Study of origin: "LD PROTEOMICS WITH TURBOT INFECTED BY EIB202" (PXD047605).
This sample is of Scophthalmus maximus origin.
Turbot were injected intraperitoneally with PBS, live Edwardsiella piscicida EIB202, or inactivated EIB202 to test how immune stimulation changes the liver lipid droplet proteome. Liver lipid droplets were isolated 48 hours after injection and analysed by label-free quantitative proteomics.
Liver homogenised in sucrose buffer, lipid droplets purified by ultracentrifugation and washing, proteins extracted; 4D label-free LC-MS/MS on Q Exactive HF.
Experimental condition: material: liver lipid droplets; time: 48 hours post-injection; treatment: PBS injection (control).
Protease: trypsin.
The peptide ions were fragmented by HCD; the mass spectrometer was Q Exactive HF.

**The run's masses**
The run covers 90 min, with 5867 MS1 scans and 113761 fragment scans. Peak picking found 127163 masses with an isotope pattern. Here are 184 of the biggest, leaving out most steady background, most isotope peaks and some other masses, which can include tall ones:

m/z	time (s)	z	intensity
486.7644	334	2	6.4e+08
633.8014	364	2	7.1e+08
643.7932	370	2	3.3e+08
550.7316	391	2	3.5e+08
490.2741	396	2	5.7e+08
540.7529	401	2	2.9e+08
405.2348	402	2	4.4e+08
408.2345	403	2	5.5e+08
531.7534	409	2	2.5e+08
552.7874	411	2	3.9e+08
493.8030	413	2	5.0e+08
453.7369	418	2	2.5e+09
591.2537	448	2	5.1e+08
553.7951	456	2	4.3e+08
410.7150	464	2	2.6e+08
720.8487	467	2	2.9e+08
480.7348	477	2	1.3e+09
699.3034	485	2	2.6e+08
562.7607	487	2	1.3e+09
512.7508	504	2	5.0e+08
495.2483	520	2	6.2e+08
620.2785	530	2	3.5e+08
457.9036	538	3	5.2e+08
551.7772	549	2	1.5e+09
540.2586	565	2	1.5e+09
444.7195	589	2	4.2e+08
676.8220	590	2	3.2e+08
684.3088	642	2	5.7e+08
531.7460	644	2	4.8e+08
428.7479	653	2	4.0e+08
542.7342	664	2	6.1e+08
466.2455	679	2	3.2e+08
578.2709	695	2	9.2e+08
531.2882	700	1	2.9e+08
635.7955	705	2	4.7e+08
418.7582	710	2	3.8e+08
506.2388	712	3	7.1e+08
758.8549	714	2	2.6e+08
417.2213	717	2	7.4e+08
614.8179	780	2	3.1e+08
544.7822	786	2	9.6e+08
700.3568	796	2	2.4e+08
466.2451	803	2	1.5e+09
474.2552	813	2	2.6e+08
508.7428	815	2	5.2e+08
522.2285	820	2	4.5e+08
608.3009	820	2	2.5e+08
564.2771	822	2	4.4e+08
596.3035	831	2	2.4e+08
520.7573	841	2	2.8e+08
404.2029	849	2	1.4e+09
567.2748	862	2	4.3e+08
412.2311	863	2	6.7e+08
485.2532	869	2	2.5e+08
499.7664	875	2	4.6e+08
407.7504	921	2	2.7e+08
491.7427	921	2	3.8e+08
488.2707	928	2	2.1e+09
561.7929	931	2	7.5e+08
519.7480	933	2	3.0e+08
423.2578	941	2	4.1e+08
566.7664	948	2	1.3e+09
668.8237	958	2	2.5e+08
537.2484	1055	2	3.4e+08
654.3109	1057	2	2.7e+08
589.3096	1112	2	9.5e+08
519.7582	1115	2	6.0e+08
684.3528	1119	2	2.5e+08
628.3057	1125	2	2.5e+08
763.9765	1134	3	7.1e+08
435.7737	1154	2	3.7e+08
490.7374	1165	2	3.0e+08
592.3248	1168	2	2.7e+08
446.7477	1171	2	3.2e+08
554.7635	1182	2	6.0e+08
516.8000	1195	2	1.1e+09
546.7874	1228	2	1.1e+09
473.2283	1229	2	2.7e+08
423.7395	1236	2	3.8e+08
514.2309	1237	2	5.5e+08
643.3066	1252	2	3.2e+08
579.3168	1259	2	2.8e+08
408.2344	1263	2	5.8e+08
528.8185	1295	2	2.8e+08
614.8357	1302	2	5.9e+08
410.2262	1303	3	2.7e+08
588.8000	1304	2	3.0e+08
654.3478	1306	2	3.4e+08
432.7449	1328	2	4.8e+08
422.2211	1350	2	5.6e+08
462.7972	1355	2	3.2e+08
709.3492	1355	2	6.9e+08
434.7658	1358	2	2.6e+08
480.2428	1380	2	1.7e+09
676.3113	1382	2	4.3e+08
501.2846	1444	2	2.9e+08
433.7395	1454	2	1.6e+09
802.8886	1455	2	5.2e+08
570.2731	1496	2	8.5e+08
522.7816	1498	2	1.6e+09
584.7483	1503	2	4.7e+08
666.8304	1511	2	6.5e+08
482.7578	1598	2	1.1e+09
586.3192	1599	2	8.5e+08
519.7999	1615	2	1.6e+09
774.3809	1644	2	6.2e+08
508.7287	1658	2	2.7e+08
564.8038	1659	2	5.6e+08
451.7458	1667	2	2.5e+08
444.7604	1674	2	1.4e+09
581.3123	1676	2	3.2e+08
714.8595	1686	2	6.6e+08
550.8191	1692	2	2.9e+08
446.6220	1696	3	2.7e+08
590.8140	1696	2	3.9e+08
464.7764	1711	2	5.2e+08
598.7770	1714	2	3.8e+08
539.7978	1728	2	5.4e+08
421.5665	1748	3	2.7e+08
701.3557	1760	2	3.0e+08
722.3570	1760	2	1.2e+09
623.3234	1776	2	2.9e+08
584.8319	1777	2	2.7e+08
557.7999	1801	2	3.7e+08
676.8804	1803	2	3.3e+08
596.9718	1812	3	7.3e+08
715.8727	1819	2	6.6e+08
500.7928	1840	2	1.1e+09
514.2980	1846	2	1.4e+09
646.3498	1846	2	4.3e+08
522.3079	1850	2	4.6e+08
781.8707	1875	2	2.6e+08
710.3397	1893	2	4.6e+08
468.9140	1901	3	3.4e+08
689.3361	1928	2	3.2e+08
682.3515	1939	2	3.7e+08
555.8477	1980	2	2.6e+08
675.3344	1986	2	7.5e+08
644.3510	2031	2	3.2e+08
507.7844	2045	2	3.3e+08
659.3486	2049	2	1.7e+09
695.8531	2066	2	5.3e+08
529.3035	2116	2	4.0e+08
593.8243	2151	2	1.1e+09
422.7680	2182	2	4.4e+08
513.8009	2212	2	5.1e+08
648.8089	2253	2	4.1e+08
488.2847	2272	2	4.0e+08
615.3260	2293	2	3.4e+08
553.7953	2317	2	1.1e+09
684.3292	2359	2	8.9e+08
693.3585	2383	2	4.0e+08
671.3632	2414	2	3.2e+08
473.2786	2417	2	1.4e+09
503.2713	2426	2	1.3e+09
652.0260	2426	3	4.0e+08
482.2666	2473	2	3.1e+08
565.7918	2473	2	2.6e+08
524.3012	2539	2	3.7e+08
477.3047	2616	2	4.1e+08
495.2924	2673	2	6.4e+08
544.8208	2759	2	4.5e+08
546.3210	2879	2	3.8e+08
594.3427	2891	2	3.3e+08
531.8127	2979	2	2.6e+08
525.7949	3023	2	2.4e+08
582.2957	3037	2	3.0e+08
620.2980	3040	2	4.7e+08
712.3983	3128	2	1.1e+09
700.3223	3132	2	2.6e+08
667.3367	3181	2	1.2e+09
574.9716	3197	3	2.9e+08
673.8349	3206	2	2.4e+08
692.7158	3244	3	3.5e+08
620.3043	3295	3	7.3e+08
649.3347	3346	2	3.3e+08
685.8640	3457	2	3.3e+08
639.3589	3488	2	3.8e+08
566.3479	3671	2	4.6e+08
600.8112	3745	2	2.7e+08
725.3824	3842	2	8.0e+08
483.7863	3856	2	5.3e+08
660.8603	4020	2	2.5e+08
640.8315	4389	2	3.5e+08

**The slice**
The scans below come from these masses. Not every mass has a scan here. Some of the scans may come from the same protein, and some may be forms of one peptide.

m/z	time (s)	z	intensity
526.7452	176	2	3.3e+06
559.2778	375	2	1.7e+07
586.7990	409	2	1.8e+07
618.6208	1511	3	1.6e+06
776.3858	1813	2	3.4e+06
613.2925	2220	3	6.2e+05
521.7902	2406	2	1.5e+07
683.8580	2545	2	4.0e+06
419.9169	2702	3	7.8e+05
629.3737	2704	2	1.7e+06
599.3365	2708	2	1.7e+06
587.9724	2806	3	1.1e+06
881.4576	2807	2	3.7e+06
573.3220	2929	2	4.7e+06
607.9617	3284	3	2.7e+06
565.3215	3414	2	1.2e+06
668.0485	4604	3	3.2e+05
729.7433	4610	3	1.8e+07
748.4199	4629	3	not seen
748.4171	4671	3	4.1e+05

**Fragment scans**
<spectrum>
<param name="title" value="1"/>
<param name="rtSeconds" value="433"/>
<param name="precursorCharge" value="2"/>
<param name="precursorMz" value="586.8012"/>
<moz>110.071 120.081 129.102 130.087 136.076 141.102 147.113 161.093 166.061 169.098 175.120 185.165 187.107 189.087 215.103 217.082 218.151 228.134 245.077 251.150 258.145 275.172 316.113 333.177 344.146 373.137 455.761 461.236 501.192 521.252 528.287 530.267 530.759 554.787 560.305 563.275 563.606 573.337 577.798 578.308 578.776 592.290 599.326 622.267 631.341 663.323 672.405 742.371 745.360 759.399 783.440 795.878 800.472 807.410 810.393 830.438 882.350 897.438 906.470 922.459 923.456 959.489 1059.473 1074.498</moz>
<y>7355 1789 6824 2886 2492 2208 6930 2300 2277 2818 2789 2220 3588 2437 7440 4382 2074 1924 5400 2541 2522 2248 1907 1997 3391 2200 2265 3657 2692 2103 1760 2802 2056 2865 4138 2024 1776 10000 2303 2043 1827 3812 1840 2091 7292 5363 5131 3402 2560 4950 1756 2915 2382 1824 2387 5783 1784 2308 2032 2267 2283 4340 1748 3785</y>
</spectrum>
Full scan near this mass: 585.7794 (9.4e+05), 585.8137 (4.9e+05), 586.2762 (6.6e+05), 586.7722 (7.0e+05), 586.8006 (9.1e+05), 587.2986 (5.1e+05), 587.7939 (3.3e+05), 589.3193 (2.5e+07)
Suggested sequence: DEQQVGAAVQK, secure, 99%
Marked peaks: [(147.113, "y1"), (275.172, "y2"), (573.337, "y6"), (672.405, "y7"), (800.472, "y8"), (245.077, "b2"), (373.137, "b3"), (501.192, "b4"), (129.102, "y1-H2O"), (130.087, "y1-NH3"), (258.145, "y2-NH3"), (783.440, "y8-NH3"), (217.082, "a2"), (577.798, "p-H2O 2+"), (228.134, "int(VGA)")]
Apparently also in the isolation window: VDEAQAVQDAK [z=2] - b2 215.103, y2 218.151, y3 333.177, b3 344.146, y4 461.236, y5 560.305, y6 631.341, y7 759.399, y8 830.438

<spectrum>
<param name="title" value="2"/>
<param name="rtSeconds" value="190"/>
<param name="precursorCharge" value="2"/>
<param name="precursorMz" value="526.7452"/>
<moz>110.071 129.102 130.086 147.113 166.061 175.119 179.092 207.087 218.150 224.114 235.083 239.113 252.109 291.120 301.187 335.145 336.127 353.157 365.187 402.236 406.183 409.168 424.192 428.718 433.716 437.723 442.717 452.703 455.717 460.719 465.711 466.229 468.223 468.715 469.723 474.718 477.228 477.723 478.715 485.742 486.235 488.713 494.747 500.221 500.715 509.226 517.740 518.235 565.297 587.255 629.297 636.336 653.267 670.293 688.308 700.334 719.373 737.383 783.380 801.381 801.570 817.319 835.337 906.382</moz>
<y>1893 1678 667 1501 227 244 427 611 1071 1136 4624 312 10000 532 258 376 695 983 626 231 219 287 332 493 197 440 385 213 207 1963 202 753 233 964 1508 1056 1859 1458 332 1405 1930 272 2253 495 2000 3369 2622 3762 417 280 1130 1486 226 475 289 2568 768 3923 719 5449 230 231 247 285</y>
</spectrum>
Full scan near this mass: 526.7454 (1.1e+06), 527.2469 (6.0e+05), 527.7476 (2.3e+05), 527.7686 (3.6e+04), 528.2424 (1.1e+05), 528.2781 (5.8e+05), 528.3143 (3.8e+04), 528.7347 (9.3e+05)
Suggested sequence: NHTAYTM[Oxidation]AK, secure, 99%
Marked peaks: [(147.113, "y1"), (218.150, "y2"), (365.187, "y3"), (466.229, "y4"), (629.297, "y5"), (700.334, "y6"), (801.381, "y7"), (469.723, "y8 2+"), (252.109, "b2"), (353.157, "b3"), (424.192, "b4"), (587.255, "b5"), (688.308, "b6"), (835.337, "b7"), (906.382, "b8"), (129.102, "y1-H2O"), (130.086, "y1-NH3"), (301.187, "y3-CH4SO"), (402.236, "y4-CH4SO"), (565.297, "y5-CH4SO"), (636.336, "y6-CH4SO"), (737.383, "y7-CH4SO"), (783.380, "y7-H2O"), (437.723, "y8-CH4SO 2+"), (460.719, "y8-H2O 2+"), (235.083, "b2-NH3"), (335.145, "b3-H2O"), (336.127, "b3-NH3"), (406.183, "b4-H2O"), (670.293, "b6-H2O"), (817.319, "b7-H2O"), (409.168, "b7-H2O 2+"), (224.114, "a2"), (494.747, "p-CH4SO 2+"), (517.740, "p-H2O 2+"), (518.235, "p-NH3 2+"), (239.113, "int(HT)"), (110.071, "imm. H")]

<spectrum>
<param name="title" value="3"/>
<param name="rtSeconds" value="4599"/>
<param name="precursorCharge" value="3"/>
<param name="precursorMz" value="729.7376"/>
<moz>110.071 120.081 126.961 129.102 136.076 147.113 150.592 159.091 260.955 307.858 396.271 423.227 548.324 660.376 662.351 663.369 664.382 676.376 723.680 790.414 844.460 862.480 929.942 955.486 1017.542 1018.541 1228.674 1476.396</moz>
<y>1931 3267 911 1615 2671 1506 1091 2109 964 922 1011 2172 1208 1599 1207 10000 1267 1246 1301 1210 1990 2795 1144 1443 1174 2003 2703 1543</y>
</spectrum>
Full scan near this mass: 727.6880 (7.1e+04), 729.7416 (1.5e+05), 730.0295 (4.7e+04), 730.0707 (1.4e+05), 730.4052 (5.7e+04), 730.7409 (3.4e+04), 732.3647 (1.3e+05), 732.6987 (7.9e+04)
Suggested sequence: SPHILNLSPPLN[Deamidated]LNPVWFK, favoured, 75% or SPHILNLSPPLNLN[Deamidated]PVWFK, outside chance, 10%
Localization is not certain.
Marked peaks, taking the likeliest candidate: [(147.113, "y1"), (676.376, "y5"), (790.414, "y6"), (1018.541, "y8"), (1228.674, "y10"), (663.369, "y11 2+"), (548.324, "b5"), (662.351, "b6"), (862.480, "b8"), (129.102, "y1-H2O"), (844.460, "b8-H2O"), (423.227, "b8-NH3 2+"), (110.071, "imm. H"), (120.081, "imm. F"), (159.091, "imm. W")]

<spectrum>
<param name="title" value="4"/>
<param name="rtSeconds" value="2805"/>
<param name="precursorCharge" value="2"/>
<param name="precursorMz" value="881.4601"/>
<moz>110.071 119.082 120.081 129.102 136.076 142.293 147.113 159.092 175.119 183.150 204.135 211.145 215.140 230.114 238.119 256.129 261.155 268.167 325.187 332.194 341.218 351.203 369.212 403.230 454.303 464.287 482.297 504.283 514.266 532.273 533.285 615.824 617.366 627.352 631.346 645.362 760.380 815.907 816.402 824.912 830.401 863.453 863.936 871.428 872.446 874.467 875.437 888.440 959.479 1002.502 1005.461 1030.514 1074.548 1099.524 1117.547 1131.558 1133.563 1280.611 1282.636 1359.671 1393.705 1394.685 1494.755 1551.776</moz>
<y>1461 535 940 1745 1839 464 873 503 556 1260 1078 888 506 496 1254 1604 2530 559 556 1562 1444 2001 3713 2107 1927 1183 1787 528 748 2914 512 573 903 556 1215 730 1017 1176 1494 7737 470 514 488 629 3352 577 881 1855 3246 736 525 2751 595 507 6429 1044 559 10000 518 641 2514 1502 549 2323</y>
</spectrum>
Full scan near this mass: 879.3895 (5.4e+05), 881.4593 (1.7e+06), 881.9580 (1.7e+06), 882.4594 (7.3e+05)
Suggested sequence: LPGTIYSAAQEVEAAGGK, probable, 90%
Marked peaks: [(147.113, "y1"), (204.135, "y2"), (261.155, "y3"), (332.194, "y4"), (403.230, "y5"), (532.273, "y6"), (631.346, "y7"), (760.380, "y8"), (888.440, "y9"), (959.479, "y10"), (1030.514, "y11"), (1117.547, "y12"), (1280.611, "y13"), (1393.705, "y14"), (1494.755, "y15"), (1551.776, "y16"), (824.912, "y17 2+"), (211.145, "b2"), (268.167, "b3"), (369.212, "b4"), (482.297, "b5"), (645.362, "b6"), (874.467, "b9"), (1131.558, "b11"), (1359.671, "b13"), (129.102, "y1-H2O"), (514.266, "y6-H2O"), (871.428, "y9-NH3"), (1099.524, "y12-H2O"), (815.907, "y17-H2O 2+"), (816.402, "y17-NH3 2+"), (351.203, "b4-H2O"), (464.287, "b5-H2O"), (627.352, "b6-H2O"), (183.150, "a2"), (341.218, "a4"), (454.303, "a5"), (617.366, "a6"), (872.446, "p-H2O 2+"), (215.140, "int(TI)"), (230.114, "int(SAA)"), (238.119, "int(PGT-H2O)"), (256.129, "int(PGT)"), (136.076, "imm. Y")]

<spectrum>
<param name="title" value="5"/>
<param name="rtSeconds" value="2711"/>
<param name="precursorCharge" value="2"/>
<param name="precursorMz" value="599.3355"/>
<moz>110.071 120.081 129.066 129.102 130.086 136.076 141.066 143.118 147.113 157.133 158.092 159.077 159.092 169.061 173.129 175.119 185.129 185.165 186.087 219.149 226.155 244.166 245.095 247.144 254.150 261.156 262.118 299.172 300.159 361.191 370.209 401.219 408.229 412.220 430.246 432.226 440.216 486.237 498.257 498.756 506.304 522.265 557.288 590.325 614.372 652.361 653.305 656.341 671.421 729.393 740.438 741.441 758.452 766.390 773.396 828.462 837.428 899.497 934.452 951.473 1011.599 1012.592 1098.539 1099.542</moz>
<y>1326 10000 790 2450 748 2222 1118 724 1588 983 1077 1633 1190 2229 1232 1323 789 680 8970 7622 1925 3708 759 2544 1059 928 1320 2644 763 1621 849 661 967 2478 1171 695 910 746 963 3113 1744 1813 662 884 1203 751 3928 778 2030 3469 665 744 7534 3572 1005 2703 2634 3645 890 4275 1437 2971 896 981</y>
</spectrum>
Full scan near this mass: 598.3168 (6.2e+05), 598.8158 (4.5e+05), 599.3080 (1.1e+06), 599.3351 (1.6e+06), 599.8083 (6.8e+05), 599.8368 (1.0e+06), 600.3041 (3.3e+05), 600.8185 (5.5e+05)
Suggested sequence: GQIAVN[Deamidated]ALWPK, secure, 99%
Marked peaks: [(147.113, "y1"), (244.166, "y2"), (430.246, "y3"), (614.372, "y5"), (729.393, "y6"), (828.462, "y7"), (899.497, "y8"), (1012.592, "y9"), (186.087, "b2"), (299.172, "b3"), (370.209, "b4"), (129.102, "y1-H2O"), (130.086, "y1-NH3"), (226.155, "y2-H2O"), (169.061, "b2-NH3"), (158.092, "a2"), (590.325, "p-H2O 2+"), (486.237, "int(N[Deamidated]ALW)"), (159.092, "imm. W")]

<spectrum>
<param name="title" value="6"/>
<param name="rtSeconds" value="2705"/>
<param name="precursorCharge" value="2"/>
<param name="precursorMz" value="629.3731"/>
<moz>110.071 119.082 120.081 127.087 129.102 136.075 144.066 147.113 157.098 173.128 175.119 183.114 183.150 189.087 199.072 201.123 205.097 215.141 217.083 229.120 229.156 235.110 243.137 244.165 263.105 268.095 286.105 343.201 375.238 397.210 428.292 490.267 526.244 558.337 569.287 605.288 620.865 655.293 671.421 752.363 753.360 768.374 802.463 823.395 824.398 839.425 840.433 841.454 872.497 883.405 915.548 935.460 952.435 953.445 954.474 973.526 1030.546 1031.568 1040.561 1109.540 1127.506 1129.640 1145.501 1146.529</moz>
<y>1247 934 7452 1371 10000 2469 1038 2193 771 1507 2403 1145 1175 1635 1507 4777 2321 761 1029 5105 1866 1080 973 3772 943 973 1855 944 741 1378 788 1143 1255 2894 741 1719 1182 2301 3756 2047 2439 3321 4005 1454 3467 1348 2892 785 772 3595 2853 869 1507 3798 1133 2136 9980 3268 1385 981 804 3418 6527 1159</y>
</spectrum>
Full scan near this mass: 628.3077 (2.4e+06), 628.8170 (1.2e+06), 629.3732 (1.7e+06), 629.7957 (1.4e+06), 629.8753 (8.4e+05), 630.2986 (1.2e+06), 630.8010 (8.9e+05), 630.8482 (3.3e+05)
Suggested sequence: KVDLMLGVNLR, probable, 90%
Marked peaks: [(175.119, "y1"), (558.337, "y5"), (671.421, "y6"), (802.463, "y7"), (915.548, "y8"), (1129.640, "y10"), (343.201, "b3"), (620.865, "p-NH3 2+")]
Apparently also in the isolation window: IDFDLEEYSK [z=2] - y1 147.113, b2 229.120, y3 397.210, y5 655.293, y6 768.374, y7 883.405, y9 1145.501

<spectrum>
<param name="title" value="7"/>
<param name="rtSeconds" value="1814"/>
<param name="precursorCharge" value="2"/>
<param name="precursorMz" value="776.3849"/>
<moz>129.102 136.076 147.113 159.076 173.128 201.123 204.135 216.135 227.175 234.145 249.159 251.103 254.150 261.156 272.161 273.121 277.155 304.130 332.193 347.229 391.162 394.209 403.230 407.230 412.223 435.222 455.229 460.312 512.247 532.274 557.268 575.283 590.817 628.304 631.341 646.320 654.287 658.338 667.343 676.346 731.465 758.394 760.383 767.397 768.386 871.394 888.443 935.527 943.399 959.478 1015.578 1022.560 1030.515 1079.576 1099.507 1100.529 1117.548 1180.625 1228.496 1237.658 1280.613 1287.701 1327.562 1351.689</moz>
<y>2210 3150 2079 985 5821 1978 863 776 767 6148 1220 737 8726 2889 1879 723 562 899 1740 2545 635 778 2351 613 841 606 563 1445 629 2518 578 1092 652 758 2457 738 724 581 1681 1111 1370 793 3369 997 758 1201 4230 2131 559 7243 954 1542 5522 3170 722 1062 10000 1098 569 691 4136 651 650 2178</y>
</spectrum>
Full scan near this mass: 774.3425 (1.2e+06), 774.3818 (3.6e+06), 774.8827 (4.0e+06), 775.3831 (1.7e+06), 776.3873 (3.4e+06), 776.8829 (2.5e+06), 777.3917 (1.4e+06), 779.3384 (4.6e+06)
Against scan 4, the neutral mass is about 210.15 Da lighter. Recurring here: scan 4's y6, y7, y8, y9, y10, y11, y12 and y13. Shifted by that mass: that scan's b6 to 435.222 (b4 here).
Suggested sequence: GTIYSAAQEVEAAGGK, secure, 99%
Marked peaks: [(147.113, "y1"), (204.135, "y2"), (261.156, "y3"), (332.193, "y4"), (403.230, "y5"), (532.274, "y6"), (631.341, "y7"), (760.383, "y8"), (888.443, "y9"), (959.478, "y10"), (1030.515, "y11"), (1117.548, "y12"), (1280.613, "y13"), (159.076, "b2"), (272.161, "b3"), (435.222, "b4"), (129.102, "y1-H2O"), (1100.529, "y12-NH3"), (254.150, "b3-H2O"), (575.283, "b6-H2O"), (646.320, "b7-H2O"), (407.230, "a4"), (249.159, "int(IY-CO)"), (251.103, "int(YS)"), (277.155, "int(IY)"), (136.076, "imm. Y")]

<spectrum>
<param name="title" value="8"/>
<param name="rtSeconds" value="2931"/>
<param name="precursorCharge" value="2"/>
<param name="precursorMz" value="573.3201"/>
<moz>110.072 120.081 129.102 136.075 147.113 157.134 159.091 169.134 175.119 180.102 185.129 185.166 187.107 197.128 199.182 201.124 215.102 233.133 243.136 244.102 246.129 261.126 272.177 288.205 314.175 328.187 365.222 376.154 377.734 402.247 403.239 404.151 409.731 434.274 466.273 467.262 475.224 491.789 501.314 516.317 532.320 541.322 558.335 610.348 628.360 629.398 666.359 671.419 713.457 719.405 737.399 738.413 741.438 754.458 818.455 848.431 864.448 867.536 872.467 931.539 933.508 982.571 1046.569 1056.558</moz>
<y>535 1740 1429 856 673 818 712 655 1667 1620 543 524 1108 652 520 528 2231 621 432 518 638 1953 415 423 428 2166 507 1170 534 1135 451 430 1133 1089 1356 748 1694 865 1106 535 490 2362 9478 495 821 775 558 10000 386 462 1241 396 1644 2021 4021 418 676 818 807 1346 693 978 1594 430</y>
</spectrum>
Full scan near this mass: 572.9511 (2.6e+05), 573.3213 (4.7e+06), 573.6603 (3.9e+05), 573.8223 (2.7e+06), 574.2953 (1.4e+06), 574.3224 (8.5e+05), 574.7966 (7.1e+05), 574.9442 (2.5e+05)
Against scan 6, the neutral mass is about 112.11 Da lighter. The peaks in common include that scan's y1, y5 and y6.
Suggested sequence: VDLM[Oxidation]LGVNLR, secure, 99%
Marked peaks: [(175.119, "y1"), (288.205, "y2"), (402.247, "y3"), (501.314, "y4"), (558.335, "y5"), (671.419, "y6"), (818.455, "y7"), (409.731, "y7 2+"), (931.539, "y8"), (466.273, "y8 2+"), (1046.569, "y9"), (215.102, "b2"), (328.187, "b3"), (475.224, "b4"), (754.458, "y7-CH4SO"), (377.734, "y7-CH4SO 2+"), (867.536, "y8-CH4SO"), (434.274, "y8-CH4SO 2+"), (982.571, "y9-CH4SO"), (187.107, "a2"), (541.322, "p-CH4SO 2+"), (233.133, "int(LM[Oxidation]-CO)"), (261.126, "int(LM[Oxidation])"), (376.154, "int(DLM[Oxidation])")]

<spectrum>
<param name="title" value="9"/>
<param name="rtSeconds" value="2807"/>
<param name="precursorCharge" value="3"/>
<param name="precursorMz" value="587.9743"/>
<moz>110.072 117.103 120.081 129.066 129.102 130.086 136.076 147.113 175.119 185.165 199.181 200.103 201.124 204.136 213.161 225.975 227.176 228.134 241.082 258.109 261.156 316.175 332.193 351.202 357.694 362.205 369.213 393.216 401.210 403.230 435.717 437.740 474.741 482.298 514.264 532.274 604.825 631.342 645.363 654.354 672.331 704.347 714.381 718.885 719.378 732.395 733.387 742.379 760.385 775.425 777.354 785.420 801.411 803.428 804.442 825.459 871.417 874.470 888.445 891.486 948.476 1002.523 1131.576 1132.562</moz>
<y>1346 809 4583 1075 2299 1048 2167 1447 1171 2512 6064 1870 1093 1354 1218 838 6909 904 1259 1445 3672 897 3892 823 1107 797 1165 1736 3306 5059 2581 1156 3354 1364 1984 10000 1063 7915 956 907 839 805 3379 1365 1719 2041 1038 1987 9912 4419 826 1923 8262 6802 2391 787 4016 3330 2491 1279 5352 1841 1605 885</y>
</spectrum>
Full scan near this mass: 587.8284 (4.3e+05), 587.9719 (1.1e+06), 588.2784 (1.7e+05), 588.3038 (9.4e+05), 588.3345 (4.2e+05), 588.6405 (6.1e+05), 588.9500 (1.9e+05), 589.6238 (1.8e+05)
Same neutral mass as scan 4, in a different charge state and at about the same time. Recurring here: that scan's y2, y3, y4, y5, y6, y7, y8 and y9.
Suggested sequence: LPGTIYSAAQEVEAAGGK, secure, 98%
Marked peaks: [(147.113, "y1"), (204.136, "y2"), (261.156, "y3"), (332.193, "y4"), (403.230, "y5"), (532.274, "y6"), (631.342, "y7"), (316.175, "y7 2+"), (760.385, "y8"), (888.445, "y9"), (369.213, "b4"), (482.298, "b5"), (645.363, "b6"), (732.395, "b7"), (803.428, "b8"), (874.470, "b9"), (1002.523, "b10"), (1131.576, "b11"), (129.102, "y1-H2O"), (130.086, "y1-NH3"), (514.264, "y6-H2O"), (742.379, "y8-H2O"), (871.417, "y9-NH3"), (435.717, "y9-H2O 2+"), (351.202, "b4-H2O"), (714.381, "b7-H2O"), (785.420, "b8-H2O"), (129.066, "int(AG)"), (200.103, "int(AQ)"), (258.109, "int(QE)"), (136.076, "imm. Y")]

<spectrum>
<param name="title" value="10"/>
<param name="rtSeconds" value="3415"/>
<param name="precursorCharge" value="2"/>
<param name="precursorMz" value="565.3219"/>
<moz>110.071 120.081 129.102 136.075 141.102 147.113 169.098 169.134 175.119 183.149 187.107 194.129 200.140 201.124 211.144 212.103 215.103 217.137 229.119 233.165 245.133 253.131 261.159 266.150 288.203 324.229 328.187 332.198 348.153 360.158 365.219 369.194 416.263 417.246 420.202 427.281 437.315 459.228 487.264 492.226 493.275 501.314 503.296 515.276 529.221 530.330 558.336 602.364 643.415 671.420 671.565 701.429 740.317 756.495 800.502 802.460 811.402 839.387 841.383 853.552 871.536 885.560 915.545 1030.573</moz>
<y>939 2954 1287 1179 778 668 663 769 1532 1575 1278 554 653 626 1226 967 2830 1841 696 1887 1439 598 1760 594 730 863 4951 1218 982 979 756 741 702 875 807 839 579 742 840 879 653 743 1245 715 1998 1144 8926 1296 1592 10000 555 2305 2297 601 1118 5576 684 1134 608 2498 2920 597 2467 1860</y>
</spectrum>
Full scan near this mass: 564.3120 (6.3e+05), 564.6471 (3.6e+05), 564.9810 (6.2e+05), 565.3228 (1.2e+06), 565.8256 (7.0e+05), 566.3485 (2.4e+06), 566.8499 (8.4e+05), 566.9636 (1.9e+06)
Compared with scan 8, the neutral mass is about 16.00 Da lighter. Shared peaks include scan 8's b2, b3, y1, y2, y4, y5 and y6. Shifted by that mass: scan 8's b4 to 459.228, y7 to 802.460, y8 to 915.545, y9 to 1030.573.
Suggested sequence: VDLMLGVNLR, secure, 99%
Marked peaks: [(175.119, "y1"), (288.203, "y2"), (501.314, "y4"), (558.336, "y5"), (671.420, "y6"), (802.460, "y7"), (915.545, "y8"), (1030.573, "y9"), (215.103, "b2"), (328.187, "b3"), (459.228, "b4"), (187.107, "a2"), (201.124, "int(DL-CO)"), (217.137, "int(LM-CO)"), (229.119, "int(DL)"), (245.133, "int(LM)"), (360.158, "int(DLM)")]

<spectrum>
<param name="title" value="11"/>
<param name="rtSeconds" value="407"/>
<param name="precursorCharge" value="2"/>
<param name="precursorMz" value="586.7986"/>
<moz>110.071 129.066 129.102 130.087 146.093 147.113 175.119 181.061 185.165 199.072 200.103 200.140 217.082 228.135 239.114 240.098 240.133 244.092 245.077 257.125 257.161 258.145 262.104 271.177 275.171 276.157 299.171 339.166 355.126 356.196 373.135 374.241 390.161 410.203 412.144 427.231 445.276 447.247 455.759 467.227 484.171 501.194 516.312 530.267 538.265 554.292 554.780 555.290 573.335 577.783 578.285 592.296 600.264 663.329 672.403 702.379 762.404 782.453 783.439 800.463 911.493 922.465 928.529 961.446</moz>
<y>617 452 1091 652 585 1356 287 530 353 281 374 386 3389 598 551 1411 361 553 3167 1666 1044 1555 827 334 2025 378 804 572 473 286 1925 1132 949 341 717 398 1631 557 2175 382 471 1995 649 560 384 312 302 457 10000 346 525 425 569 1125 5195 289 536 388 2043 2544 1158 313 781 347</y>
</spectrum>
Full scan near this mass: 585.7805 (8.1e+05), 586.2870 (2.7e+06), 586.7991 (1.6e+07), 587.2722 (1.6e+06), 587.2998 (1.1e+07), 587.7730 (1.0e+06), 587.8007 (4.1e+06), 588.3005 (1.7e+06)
The same precursor as scan 1 and at about the same time. Recurring here: scan 1's b2, b3, b4, y1, y2, y6, y7 and y8.
Suggested sequence: DEQQVGAAVQK, secure, 99%
Marked peaks: [(147.113, "y1"), (275.171, "y2"), (374.241, "y3"), (445.276, "y4"), (516.312, "y5"), (573.335, "y6"), (672.403, "y7"), (800.463, "y8"), (928.529, "y9"), (245.077, "b2"), (373.135, "b3"), (501.194, "b4"), (600.264, "b5"), (129.102, "y1-H2O"), (130.087, "y1-NH3"), (257.161, "y2-H2O"), (258.145, "y2-NH3"), (783.439, "y8-NH3"), (911.493, "y9-NH3"), (355.126, "b3-H2O"), (484.171, "b4-NH3"), (217.082, "a2"), (578.285, "p-NH3 2+"), (129.066, "int(GA)"), (200.103, "int(GAA)"), (200.140, "int(QV-CO)"), (228.135, "int(QV)"), (257.125, "int(QQ)"), (299.171, "int(AVQ)"), (356.196, "int(QQV)")]

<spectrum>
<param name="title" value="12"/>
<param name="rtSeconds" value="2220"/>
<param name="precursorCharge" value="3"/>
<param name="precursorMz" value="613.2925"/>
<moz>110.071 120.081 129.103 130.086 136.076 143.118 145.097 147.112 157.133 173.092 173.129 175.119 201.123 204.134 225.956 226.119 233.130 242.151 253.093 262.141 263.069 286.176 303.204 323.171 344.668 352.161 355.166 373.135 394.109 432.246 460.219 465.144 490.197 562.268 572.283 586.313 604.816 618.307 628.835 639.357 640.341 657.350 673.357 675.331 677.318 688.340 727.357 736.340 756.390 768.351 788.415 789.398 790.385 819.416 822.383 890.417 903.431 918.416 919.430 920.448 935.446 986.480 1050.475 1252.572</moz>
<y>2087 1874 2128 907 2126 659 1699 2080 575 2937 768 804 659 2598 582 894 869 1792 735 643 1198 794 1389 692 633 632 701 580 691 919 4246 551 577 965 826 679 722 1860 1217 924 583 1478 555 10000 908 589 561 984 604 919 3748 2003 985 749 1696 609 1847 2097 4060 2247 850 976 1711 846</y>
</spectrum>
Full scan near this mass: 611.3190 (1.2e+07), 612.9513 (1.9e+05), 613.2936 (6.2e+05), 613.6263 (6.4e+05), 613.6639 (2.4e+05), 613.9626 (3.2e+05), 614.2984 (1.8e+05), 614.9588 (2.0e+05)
Suggested sequence: TAIQTAAMDM[Oxidation]LGGEEVGK, secure, 98%
Marked peaks: [(147.112, "y1"), (204.134, "y2"), (303.204, "y3"), (432.246, "y4"), (618.307, "y6"), (675.331, "y7"), (788.415, "y8"), (935.446, "y9"), (1252.572, "y12"), (173.092, "b2"), (286.176, "b3"), (586.313, "b6"), (657.350, "b7"), (903.431, "b9"), (1050.475, "b10"), (129.103, "y1-H2O"), (130.086, "y1-NH3"), (918.416, "y9-NH3"), (986.480, "y10-CH4SO"), (768.351, "y15-NH3 2+"), (639.357, "b7-H2O"), (640.341, "b7-NH3"), (145.097, "a2"), (919.430, "p 2+"), (242.151, "int(IQ)"), (263.069, "int(DM[Oxidation])"), (373.135, "int(GGEE)"), (394.109, "int(MDM[Oxidation])"), (465.144, "int(AMDM[Oxidation])")]

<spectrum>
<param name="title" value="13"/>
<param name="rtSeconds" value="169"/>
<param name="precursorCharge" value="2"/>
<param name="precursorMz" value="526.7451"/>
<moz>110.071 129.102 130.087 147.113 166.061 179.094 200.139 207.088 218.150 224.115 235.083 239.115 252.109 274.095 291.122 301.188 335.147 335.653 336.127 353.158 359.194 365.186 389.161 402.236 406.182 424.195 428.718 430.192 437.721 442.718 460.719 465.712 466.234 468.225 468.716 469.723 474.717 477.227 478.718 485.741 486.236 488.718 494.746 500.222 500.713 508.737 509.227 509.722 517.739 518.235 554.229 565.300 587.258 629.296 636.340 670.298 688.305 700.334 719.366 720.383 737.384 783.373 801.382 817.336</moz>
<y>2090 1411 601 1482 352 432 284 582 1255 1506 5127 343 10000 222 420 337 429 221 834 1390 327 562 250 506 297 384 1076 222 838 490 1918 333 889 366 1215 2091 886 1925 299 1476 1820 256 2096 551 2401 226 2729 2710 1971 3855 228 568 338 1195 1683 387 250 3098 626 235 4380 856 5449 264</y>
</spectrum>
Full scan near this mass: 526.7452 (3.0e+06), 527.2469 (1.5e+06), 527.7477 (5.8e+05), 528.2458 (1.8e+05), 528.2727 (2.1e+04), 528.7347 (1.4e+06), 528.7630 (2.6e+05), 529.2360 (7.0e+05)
The same precursor as scan 2 and at about the same time. Shared peaks include that scan's y1, y2, y3, y4, y5, y6, y7 and y8 2+.
Suggested sequence: NHTAYTM[Oxidation]AK, secure, 99%
Marked peaks: [(147.113, "y1"), (218.150, "y2"), (365.186, "y3"), (466.234, "y4"), (629.296, "y5"), (700.334, "y6"), (801.382, "y7"), (469.723, "y8 2+"), (252.109, "b2"), (353.158, "b3"), (424.195, "b4"), (587.258, "b5"), (688.305, "b6"), (129.102, "y1-H2O"), (130.087, "y1-NH3"), (200.139, "y2-H2O"), (301.188, "y3-CH4SO"), (402.236, "y4-CH4SO"), (565.300, "y5-CH4SO"), (636.340, "y6-CH4SO"), (737.384, "y7-CH4SO"), (783.373, "y7-H2O"), (460.719, "y8-H2O 2+"), (235.083, "b2-NH3"), (335.147, "b3-H2O"), (336.127, "b3-NH3"), (406.182, "b4-H2O"), (670.298, "b6-H2O"), (335.653, "b6-H2O 2+"), (817.336, "b7-H2O"), (224.115, "a2"), (494.746, "p-CH4SO 2+"), (517.739, "p-H2O 2+"), (518.235, "p-NH3 2+"), (239.115, "int(HT)"), (110.071, "imm. H")]

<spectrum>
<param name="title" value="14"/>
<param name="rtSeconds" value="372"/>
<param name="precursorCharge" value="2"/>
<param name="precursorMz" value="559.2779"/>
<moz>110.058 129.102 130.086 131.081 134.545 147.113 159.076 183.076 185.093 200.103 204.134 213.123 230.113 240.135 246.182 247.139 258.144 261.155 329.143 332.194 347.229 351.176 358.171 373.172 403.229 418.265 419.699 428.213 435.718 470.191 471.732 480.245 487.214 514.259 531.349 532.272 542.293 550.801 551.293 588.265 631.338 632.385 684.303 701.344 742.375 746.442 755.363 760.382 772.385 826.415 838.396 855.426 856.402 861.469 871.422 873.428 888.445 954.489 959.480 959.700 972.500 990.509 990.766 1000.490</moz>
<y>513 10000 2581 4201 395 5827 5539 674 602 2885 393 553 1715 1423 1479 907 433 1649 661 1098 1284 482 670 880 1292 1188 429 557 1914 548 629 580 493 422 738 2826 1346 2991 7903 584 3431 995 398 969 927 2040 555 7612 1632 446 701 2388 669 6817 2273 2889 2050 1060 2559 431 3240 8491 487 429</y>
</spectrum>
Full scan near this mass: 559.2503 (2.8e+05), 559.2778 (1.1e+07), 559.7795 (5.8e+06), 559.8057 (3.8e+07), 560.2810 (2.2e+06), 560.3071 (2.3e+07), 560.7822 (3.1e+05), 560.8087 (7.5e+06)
Relative to scan 7, the neutral mass is about 434.21 Da lighter. Recurring here: that scan's y3, y4, y5, y6, y7, y8, y9 and y10.
Suggested sequence: SAAQEVEAAGGK, secure, 99%
Marked peaks: [(147.113, "y1"), (204.134, "y2"), (261.155, "y3"), (332.194, "y4"), (403.229, "y5"), (532.272, "y6"), (631.338, "y7"), (760.382, "y8"), (888.445, "y9"), (959.480, "y10"), (480.245, "y10 2+"), (159.076, "b2"), (230.113, "b3"), (358.171, "b4"), (487.214, "b5"), (129.102, "y1-H2O"), (130.086, "y1-NH3"), (514.259, "y6-H2O"), (742.375, "y8-H2O"), (871.422, "y9-NH3"), (435.718, "y9-H2O 2+"), (471.732, "y10-NH3 2+"), (470.191, "b5-NH3"), (131.081, "a2"), (200.103, "int(AQ)"), (329.143, "int(AQE)"), (428.213, "int(AQEV)")]

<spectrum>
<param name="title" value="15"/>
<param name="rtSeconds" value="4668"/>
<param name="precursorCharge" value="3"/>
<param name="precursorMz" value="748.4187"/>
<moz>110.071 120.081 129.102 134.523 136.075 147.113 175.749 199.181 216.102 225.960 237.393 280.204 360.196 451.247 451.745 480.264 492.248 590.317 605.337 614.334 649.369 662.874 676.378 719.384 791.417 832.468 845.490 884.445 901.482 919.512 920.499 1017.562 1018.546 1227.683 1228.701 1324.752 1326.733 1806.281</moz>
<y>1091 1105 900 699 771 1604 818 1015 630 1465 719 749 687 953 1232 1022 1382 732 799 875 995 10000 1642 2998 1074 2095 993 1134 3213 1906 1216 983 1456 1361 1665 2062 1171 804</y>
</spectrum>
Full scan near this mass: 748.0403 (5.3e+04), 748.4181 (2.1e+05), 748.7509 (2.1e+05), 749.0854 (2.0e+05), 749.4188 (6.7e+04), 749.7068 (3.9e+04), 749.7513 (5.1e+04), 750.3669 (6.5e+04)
Suggested sequence: [Carbamidomethyl]-SPHILNLSPPLNLNPVWFK, outside chance, 35% or SPH[Carbamidomethyl]ILNLSPPLNLNPVWFK, outside chance, 35%
Localization is not certain.
Marked peaks, taking the likeliest candidate: [(147.113, "y1"), (480.264, "y3"), (676.378, "y5"), (1017.562, "y8"), (1227.683, "y10"), (1324.752, "y11"), (662.874, "y11 2+"), (492.248, "b4"), (605.337, "b5"), (719.384, "b6"), (360.196, "b6 2+"), (832.468, "b7"), (919.512, "b8"), (129.102, "y1-H2O"), (901.482, "b8-H2O"), (451.247, "b8-H2O 2+"), (451.745, "b8-NH3 2+"), (649.369, "int(PPLNLN)"), (110.071, "imm. H"), (120.081, "imm. F")]

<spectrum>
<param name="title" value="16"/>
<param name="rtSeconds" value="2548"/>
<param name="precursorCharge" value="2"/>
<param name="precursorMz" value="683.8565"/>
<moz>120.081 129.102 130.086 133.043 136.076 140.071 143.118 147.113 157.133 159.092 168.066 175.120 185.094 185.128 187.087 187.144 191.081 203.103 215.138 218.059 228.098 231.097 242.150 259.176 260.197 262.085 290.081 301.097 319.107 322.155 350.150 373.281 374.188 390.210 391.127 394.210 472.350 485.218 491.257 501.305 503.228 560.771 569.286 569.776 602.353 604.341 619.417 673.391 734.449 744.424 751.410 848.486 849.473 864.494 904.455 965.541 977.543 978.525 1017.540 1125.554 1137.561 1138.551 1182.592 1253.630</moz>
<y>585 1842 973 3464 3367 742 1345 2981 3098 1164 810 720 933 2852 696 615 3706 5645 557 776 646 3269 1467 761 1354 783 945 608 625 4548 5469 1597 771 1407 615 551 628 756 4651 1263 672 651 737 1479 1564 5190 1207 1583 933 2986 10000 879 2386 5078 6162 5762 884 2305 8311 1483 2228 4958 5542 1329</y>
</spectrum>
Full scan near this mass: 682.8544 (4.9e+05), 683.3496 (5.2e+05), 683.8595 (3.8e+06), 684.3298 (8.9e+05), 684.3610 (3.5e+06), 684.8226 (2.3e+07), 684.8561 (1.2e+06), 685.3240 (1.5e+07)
Suggested sequence: LAGC[Carbamidomethyl]TLFITGASR, probable, 90%
Marked peaks: [(175.120, "y1"), (390.210, "y4"), (491.257, "y5"), (604.341, "y6"), (751.410, "y7"), (864.494, "y8"), (965.541, "y9"), (1182.592, "y11"), (1253.630, "y12"), (185.128, "b2"), (242.150, "b3"), (503.228, "b5"), (485.218, "b5-H2O"), (157.133, "a2"), (301.097, "int(GC[Carbamidomethyl]T-H2O)"), (319.107, "int(GC[Carbamidomethyl]T)"), (120.081, "imm. F"), (133.043, "imm. C(cam)")]
Apparently also in the isolation window: YWLC[Carbamidomethyl]AATGPSIK [z=2] - y1 147.113, y2 260.197, b2 350.150, y5 501.305, y6 602.353, y7 673.391, y8 744.424, y9 904.455, y10 1017.540

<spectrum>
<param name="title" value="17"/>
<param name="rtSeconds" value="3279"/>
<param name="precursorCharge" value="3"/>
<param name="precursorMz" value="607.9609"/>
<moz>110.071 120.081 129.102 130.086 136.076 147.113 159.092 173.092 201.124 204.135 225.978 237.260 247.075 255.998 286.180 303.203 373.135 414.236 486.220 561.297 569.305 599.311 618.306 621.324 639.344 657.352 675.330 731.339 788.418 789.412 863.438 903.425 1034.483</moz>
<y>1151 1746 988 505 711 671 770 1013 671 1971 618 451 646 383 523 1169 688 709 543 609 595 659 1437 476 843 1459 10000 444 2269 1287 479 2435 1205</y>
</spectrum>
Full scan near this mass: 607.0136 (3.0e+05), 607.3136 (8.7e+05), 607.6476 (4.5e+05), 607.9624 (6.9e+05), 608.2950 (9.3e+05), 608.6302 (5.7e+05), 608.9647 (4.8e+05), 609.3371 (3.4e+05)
Relative to scan 12, this peptide measures about 15.99 Da lighter. Recurring here: that scan's b7, b9, y1, y2, y3, y6, y7 and y8.
Suggested sequence: TAIQTAAMDMLGGEEVGK, secure, 99%
Marked peaks: [(147.113, "y1"), (204.135, "y2"), (303.203, "y3"), (561.297, "y5"), (618.306, "y6"), (675.330, "y7"), (788.418, "y8"), (173.092, "b2"), (286.180, "b3"), (414.236, "b4"), (657.352, "b7"), (903.425, "b9"), (129.102, "y1-H2O"), (130.086, "y1-NH3"), (639.344, "b7-H2O"), (247.075, "int(MD)"), (373.135, "int(GGEE)")]

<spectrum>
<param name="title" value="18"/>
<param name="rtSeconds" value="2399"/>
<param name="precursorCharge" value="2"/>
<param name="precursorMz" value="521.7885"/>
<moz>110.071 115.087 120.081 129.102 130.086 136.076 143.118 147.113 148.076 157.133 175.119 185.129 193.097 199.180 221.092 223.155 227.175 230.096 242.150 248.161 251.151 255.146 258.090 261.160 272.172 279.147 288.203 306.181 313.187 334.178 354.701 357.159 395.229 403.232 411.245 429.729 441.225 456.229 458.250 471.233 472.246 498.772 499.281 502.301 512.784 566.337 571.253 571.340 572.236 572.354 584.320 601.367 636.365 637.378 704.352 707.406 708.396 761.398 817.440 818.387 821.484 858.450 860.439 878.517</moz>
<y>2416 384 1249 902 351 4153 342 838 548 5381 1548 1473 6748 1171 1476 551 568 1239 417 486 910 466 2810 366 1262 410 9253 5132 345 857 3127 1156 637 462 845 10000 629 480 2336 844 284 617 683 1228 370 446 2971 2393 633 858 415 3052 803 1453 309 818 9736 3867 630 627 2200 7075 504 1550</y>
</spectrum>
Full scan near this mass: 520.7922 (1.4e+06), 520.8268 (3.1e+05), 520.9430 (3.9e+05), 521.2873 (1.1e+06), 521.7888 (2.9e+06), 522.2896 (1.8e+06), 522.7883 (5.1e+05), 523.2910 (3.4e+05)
Suggested sequence: ALPC[Carbamidomethyl]VVDIR, secure, 99%
Marked peaks: [(175.119, "y1"), (288.203, "y2"), (403.232, "y3"), (502.301, "y4"), (601.367, "y5"), (761.398, "y6"), (858.450, "y7"), (429.729, "y7 2+"), (185.129, "b2"), (157.133, "a2"), (512.784, "p-H2O 2+"), (357.159, "int(PC[Carbamidomethyl]V)"), (456.229, "int(PC[Carbamidomethyl]VV)"), (571.253, "int(PC[Carbamidomethyl]VVD)")]

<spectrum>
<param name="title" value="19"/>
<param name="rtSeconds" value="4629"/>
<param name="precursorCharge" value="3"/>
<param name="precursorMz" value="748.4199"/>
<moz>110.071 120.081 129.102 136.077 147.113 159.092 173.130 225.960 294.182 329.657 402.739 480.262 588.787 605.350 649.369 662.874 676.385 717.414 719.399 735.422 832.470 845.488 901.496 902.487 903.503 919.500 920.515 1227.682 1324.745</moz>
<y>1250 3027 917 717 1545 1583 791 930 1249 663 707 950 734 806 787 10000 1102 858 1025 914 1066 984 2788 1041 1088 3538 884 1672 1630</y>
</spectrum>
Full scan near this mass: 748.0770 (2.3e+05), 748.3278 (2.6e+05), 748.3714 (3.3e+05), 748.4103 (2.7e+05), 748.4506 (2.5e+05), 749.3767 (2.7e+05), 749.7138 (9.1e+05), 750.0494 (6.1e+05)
Suggested sequence: SPH[Carbamidomethyl]ILNLSPPLNLNPVWFK, uncertain, 45% or [Carbamidomethyl]-SPHILNLSPPLNLNPVWFK, outside chance, 15%
Localization is not certain.
Marked peaks, taking the likeliest candidate: [(147.113, "y1"), (294.182, "y2"), (480.262, "y3"), (676.385, "y5"), (903.503, "y7"), (1227.682, "y10"), (1324.745, "y11"), (662.874, "y11 2+"), (832.470, "b7"), (919.500, "b8"), (129.102, "y1-H2O"), (901.496, "b8-H2O"), (649.369, "int(PPLNLN)"), (110.071, "imm. H"), (120.081, "imm. F"), (159.092, "imm. W")]

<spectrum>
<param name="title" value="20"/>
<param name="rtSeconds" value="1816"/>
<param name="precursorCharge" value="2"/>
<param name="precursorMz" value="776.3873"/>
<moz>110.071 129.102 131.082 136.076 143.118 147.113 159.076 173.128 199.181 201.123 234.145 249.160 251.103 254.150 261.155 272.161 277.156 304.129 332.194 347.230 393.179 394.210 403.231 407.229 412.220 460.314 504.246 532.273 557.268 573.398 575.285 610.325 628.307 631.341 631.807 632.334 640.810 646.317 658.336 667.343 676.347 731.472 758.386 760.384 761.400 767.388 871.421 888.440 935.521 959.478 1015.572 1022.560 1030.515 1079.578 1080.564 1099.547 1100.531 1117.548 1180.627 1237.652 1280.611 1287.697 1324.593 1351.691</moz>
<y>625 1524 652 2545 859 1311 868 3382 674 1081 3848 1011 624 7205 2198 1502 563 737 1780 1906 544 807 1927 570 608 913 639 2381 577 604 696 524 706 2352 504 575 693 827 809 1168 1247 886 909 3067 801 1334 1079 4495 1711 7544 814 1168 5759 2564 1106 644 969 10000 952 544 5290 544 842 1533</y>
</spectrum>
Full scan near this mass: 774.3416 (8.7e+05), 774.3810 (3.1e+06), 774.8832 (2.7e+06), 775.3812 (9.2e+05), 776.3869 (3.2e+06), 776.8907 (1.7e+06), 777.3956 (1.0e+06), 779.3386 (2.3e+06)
The same precursor as scan 7 and at about the same time. The peaks in common include that scan's y6, y7, y8, y9, y10, y11, y12 and y13.
Suggested sequence: GTIYSAAQEVEAAGGK, secure, 99%
Marked peaks: [(147.113, "y1"), (261.155, "y3"), (332.194, "y4"), (403.231, "y5"), (532.273, "y6"), (631.341, "y7"), (760.384, "y8"), (888.440, "y9"), (959.478, "y10"), (1030.515, "y11"), (1117.548, "y12"), (1280.611, "y13"), (640.810, "y13 2+"), (159.076, "b2"), (272.161, "b3"), (129.102, "y1-H2O"), (871.421, "y9-NH3"), (1099.547, "y12-H2O"), (1100.531, "y12-NH3"), (631.807, "y13-H2O 2+"), (254.150, "b3-H2O"), (504.246, "b5-H2O"), (575.285, "b6-H2O"), (646.317, "b7-H2O"), (131.082, "a2"), (767.388, "p-H2O 2+"), (249.160, "int(IY-CO)"), (251.103, "int(YS)"), (277.156, "int(IY)"), (393.179, "int(YSAA)"), (136.076, "imm. Y")]

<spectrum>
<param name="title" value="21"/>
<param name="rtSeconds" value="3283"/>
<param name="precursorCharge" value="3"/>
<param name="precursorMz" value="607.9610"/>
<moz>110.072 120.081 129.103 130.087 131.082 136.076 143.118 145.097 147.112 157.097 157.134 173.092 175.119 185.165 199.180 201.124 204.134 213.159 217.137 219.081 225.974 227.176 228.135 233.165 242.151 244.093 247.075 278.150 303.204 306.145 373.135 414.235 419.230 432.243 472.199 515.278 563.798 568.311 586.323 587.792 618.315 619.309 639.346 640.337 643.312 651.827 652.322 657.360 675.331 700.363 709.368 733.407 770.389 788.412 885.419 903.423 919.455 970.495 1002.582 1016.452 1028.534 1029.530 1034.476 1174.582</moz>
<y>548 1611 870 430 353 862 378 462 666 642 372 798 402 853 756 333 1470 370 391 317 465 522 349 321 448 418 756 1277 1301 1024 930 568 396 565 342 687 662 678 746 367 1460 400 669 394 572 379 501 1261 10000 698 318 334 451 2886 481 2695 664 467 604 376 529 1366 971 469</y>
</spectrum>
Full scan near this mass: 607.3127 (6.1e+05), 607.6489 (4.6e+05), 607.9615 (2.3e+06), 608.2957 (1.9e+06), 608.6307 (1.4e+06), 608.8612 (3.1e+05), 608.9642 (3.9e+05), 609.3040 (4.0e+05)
The same precursor as scan 17 and at about the same time. Shared peaks include scan 17's b4, b7, b9, y1, y2, y3, y6 and y7.
Suggested sequence: TAIQTAAMDMLGGEEVGK, secure, 99%
Marked peaks: [(147.112, "y1"), (204.134, "y2"), (303.204, "y3"), (432.243, "y4"), (618.315, "y6"), (675.331, "y7"), (919.455, "y9"), (173.092, "b2"), (414.235, "b4"), (515.278, "b5"), (586.323, "b6"), (657.360, "b7"), (788.412, "b8"), (903.423, "b9"), (1034.476, "b10"), (129.103, "y1-H2O"), (130.087, "y1-NH3"), (568.311, "b6-H2O"), (639.346, "b7-H2O"), (640.337, "b7-NH3"), (770.389, "b8-H2O"), (885.419, "b9-H2O"), (1016.452, "b10-H2O"), (145.097, "a2"), (157.097, "int(VG)"), (219.081, "int(MD-CO)"), (228.135, "int(LGG)"), (242.151, "int(IQ)"), (244.093, "int(GGE)"), (247.075, "int(MD)"), (373.135, "int(GGEE)")]

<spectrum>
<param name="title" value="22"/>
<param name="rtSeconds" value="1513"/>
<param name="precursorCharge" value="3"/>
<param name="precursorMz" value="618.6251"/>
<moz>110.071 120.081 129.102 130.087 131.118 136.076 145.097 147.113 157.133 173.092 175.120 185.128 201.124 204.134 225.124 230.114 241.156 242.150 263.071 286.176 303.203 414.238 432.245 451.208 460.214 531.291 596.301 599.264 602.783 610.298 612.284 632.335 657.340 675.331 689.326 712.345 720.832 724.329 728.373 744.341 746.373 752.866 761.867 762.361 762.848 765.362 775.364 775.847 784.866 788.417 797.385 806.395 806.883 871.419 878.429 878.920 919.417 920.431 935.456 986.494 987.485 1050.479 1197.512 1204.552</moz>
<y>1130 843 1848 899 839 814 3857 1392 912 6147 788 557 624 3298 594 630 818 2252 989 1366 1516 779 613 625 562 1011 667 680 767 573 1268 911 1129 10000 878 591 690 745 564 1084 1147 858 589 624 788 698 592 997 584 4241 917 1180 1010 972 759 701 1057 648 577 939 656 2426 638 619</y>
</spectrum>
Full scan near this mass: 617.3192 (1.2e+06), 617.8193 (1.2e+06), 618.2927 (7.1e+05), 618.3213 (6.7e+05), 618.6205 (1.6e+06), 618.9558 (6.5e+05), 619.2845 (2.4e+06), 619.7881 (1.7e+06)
Against scan 12, the neutral mass is about 16.00 Da heavier. The peaks in common include that scan's b3, y1, y2, y3, y4, y7, y8 and y9. Moved by the same mass: that scan's b9 to 919.417.
Suggested sequence: TAIQTAAM[Oxidation]DM[Oxidation]LGGEEVGK, secure, 99%
Marked peaks: [(147.113, "y1"), (204.134, "y2"), (303.203, "y3"), (432.245, "y4"), (675.331, "y7"), (788.417, "y8"), (935.456, "y9"), (1050.479, "y10"), (1197.512, "y11"), (599.264, "y11 2+"), (720.832, "y14 2+"), (173.092, "b2"), (286.176, "b3"), (414.238, "b4"), (919.417, "b9"), (129.102, "y1-H2O"), (130.087, "y1-NH3"), (1204.552, "y12-CH4SO"), (775.847, "y15-H2O 2+"), (145.097, "a2"), (157.133, "int(AI-CO)"), (185.128, "int(AI)"), (230.114, "int(QT)"), (242.150, "int(IQ)"), (263.071, "int(M[Oxidation]D)")]

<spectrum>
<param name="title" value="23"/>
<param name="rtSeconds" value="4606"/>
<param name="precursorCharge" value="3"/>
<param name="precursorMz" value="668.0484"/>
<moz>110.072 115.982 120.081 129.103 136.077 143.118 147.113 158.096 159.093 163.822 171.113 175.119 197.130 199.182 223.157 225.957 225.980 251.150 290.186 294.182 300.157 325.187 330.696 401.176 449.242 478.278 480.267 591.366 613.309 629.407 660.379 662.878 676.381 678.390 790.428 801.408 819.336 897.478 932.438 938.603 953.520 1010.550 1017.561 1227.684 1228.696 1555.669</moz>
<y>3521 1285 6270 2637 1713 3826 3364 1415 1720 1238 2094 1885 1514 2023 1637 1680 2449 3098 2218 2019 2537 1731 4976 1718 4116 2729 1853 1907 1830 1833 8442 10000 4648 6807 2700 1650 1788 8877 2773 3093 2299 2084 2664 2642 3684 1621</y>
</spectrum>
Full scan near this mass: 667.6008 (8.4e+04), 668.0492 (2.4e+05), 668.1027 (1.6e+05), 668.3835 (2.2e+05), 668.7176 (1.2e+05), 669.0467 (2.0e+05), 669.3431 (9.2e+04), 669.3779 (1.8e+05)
Suggested sequence: HILNLSPPLNLNPVWFK, secure, 99%
Marked peaks: [(147.113, "y1"), (294.182, "y2"), (480.267, "y3"), (676.381, "y5"), (790.428, "y6"), (1017.561, "y8"), (1227.684, "y10"), (662.878, "y11 2+"), (251.150, "b2"), (478.278, "b4"), (591.366, "b5"), (678.390, "b6"), (129.103, "y1-H2O"), (660.379, "b6-H2O"), (330.696, "b6-H2O 2+"), (223.157, "a2"), (197.130, "int(PV)"), (325.187, "int(PLN)"), (110.072, "imm. H"), (120.081, "imm. F"), (159.093, "imm. W"), (1228.696, "y10 M+1")]

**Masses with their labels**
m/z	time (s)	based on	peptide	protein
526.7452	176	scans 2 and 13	NHTAYTM[Oxidation]AK	Hydroxysteroid dehydrogenase-like protein 2 (A0A6A4SHX1)
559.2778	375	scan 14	SAAQEVEAAGGK	Hydroxysteroid dehydrogenase-like protein 2 (A0A6A4SHX1)
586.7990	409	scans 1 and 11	DEQQVGAAVQK	Hydroxysteroid dehydrogenase-like protein 2 (A0A6A4SHX1)
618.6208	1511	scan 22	TAIQTAAM[Oxidation]DM[Oxidation]LGGEEVGK	Hydroxysteroid dehydrogenase-like protein 2 (A0A6A4SHX1)
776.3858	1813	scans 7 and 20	GTIYSAAQEVEAAGGK	Hydroxysteroid dehydrogenase-like protein 2 (A0A6A4SHX1)
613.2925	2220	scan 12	TAIQTAAMDM[Oxidation]LGGEEVGK	Hydroxysteroid dehydrogenase-like protein 2 (A0A6A4SHX1)
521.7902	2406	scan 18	ALPC[Carbamidomethyl]VVDIR	Hydroxysteroid dehydrogenase-like protein 2 (A0A6A4SHX1)
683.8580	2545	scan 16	LAGC[Carbamidomethyl]TLFITGASR	Hydroxysteroid dehydrogenase-like protein 2 (A0A6A4SHX1)
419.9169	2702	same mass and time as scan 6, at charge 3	KVDLMLGVNLR	Hydroxysteroid dehydrogenase-like protein 2 (A0A6A4SHX1)
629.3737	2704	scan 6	KVDLMLGVNLR	Hydroxysteroid dehydrogenase-like protein 2 (A0A6A4SHX1)
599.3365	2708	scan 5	GQIAVN[Deamidated]ALWPK	Hydroxysteroid dehydrogenase-like protein 2 (A0A6A4SHX1)
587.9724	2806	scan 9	LPGTIYSAAQEVEAAGGK	Hydroxysteroid dehydrogenase-like protein 2 (A0A6A4SHX1)
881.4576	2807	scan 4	LPGTIYSAAQEVEAAGGK	Hydroxysteroid dehydrogenase-like protein 2 (A0A6A4SHX1)
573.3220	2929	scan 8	VDLM[Oxidation]LGVNLR	Hydroxysteroid dehydrogenase-like protein 2 (A0A6A4SHX1)
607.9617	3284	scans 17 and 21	TAIQTAAMDMLGGEEVGK	Hydroxysteroid dehydrogenase-like protein 2 (A0A6A4SHX1)
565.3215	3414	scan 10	VDLMLGVNLR	Hydroxysteroid dehydrogenase-like protein 2 (A0A6A4SHX1)
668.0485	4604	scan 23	HILNLSPPLNLNPVWFK	Hydroxysteroid dehydrogenase-like protein 2 (A0A6A4SHX1)
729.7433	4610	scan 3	SPHILNLSPPLN[Deamidated]LNPVWFK (site uncertain)	Hydroxysteroid dehydrogenase-like protein 2 (A0A6A4SHX1)
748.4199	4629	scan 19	SPH[Carbamidomethyl]ILNLSPPLNLNPVWFK (only a guess)	Hydroxysteroid dehydrogenase-like protein 2 (A0A6A4SHX1), if the peptide is right
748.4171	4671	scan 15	[Carbamidomethyl]-SPHILNLSPPLNLNPVWFK (only a guess)	Hydroxysteroid dehydrogenase-like protein 2 (A0A6A4SHX1), if the peptide is right

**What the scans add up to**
- Scans 1, 2, 3, 4, 5, 6, 7, 8, 9, 10, 11, 12, 13, 14, 16, 17, 18, 20, 21, 22 and 23: 13 peptides of Hydroxysteroid dehydrogenase-like protein 2 (F2P81_016373, A0A6A4SHX1). These scans cover residues 8-20, 50-87, 117-127, 142-169 and 185-213 of its 640 residues. Scans 15 and 19 may belong here too.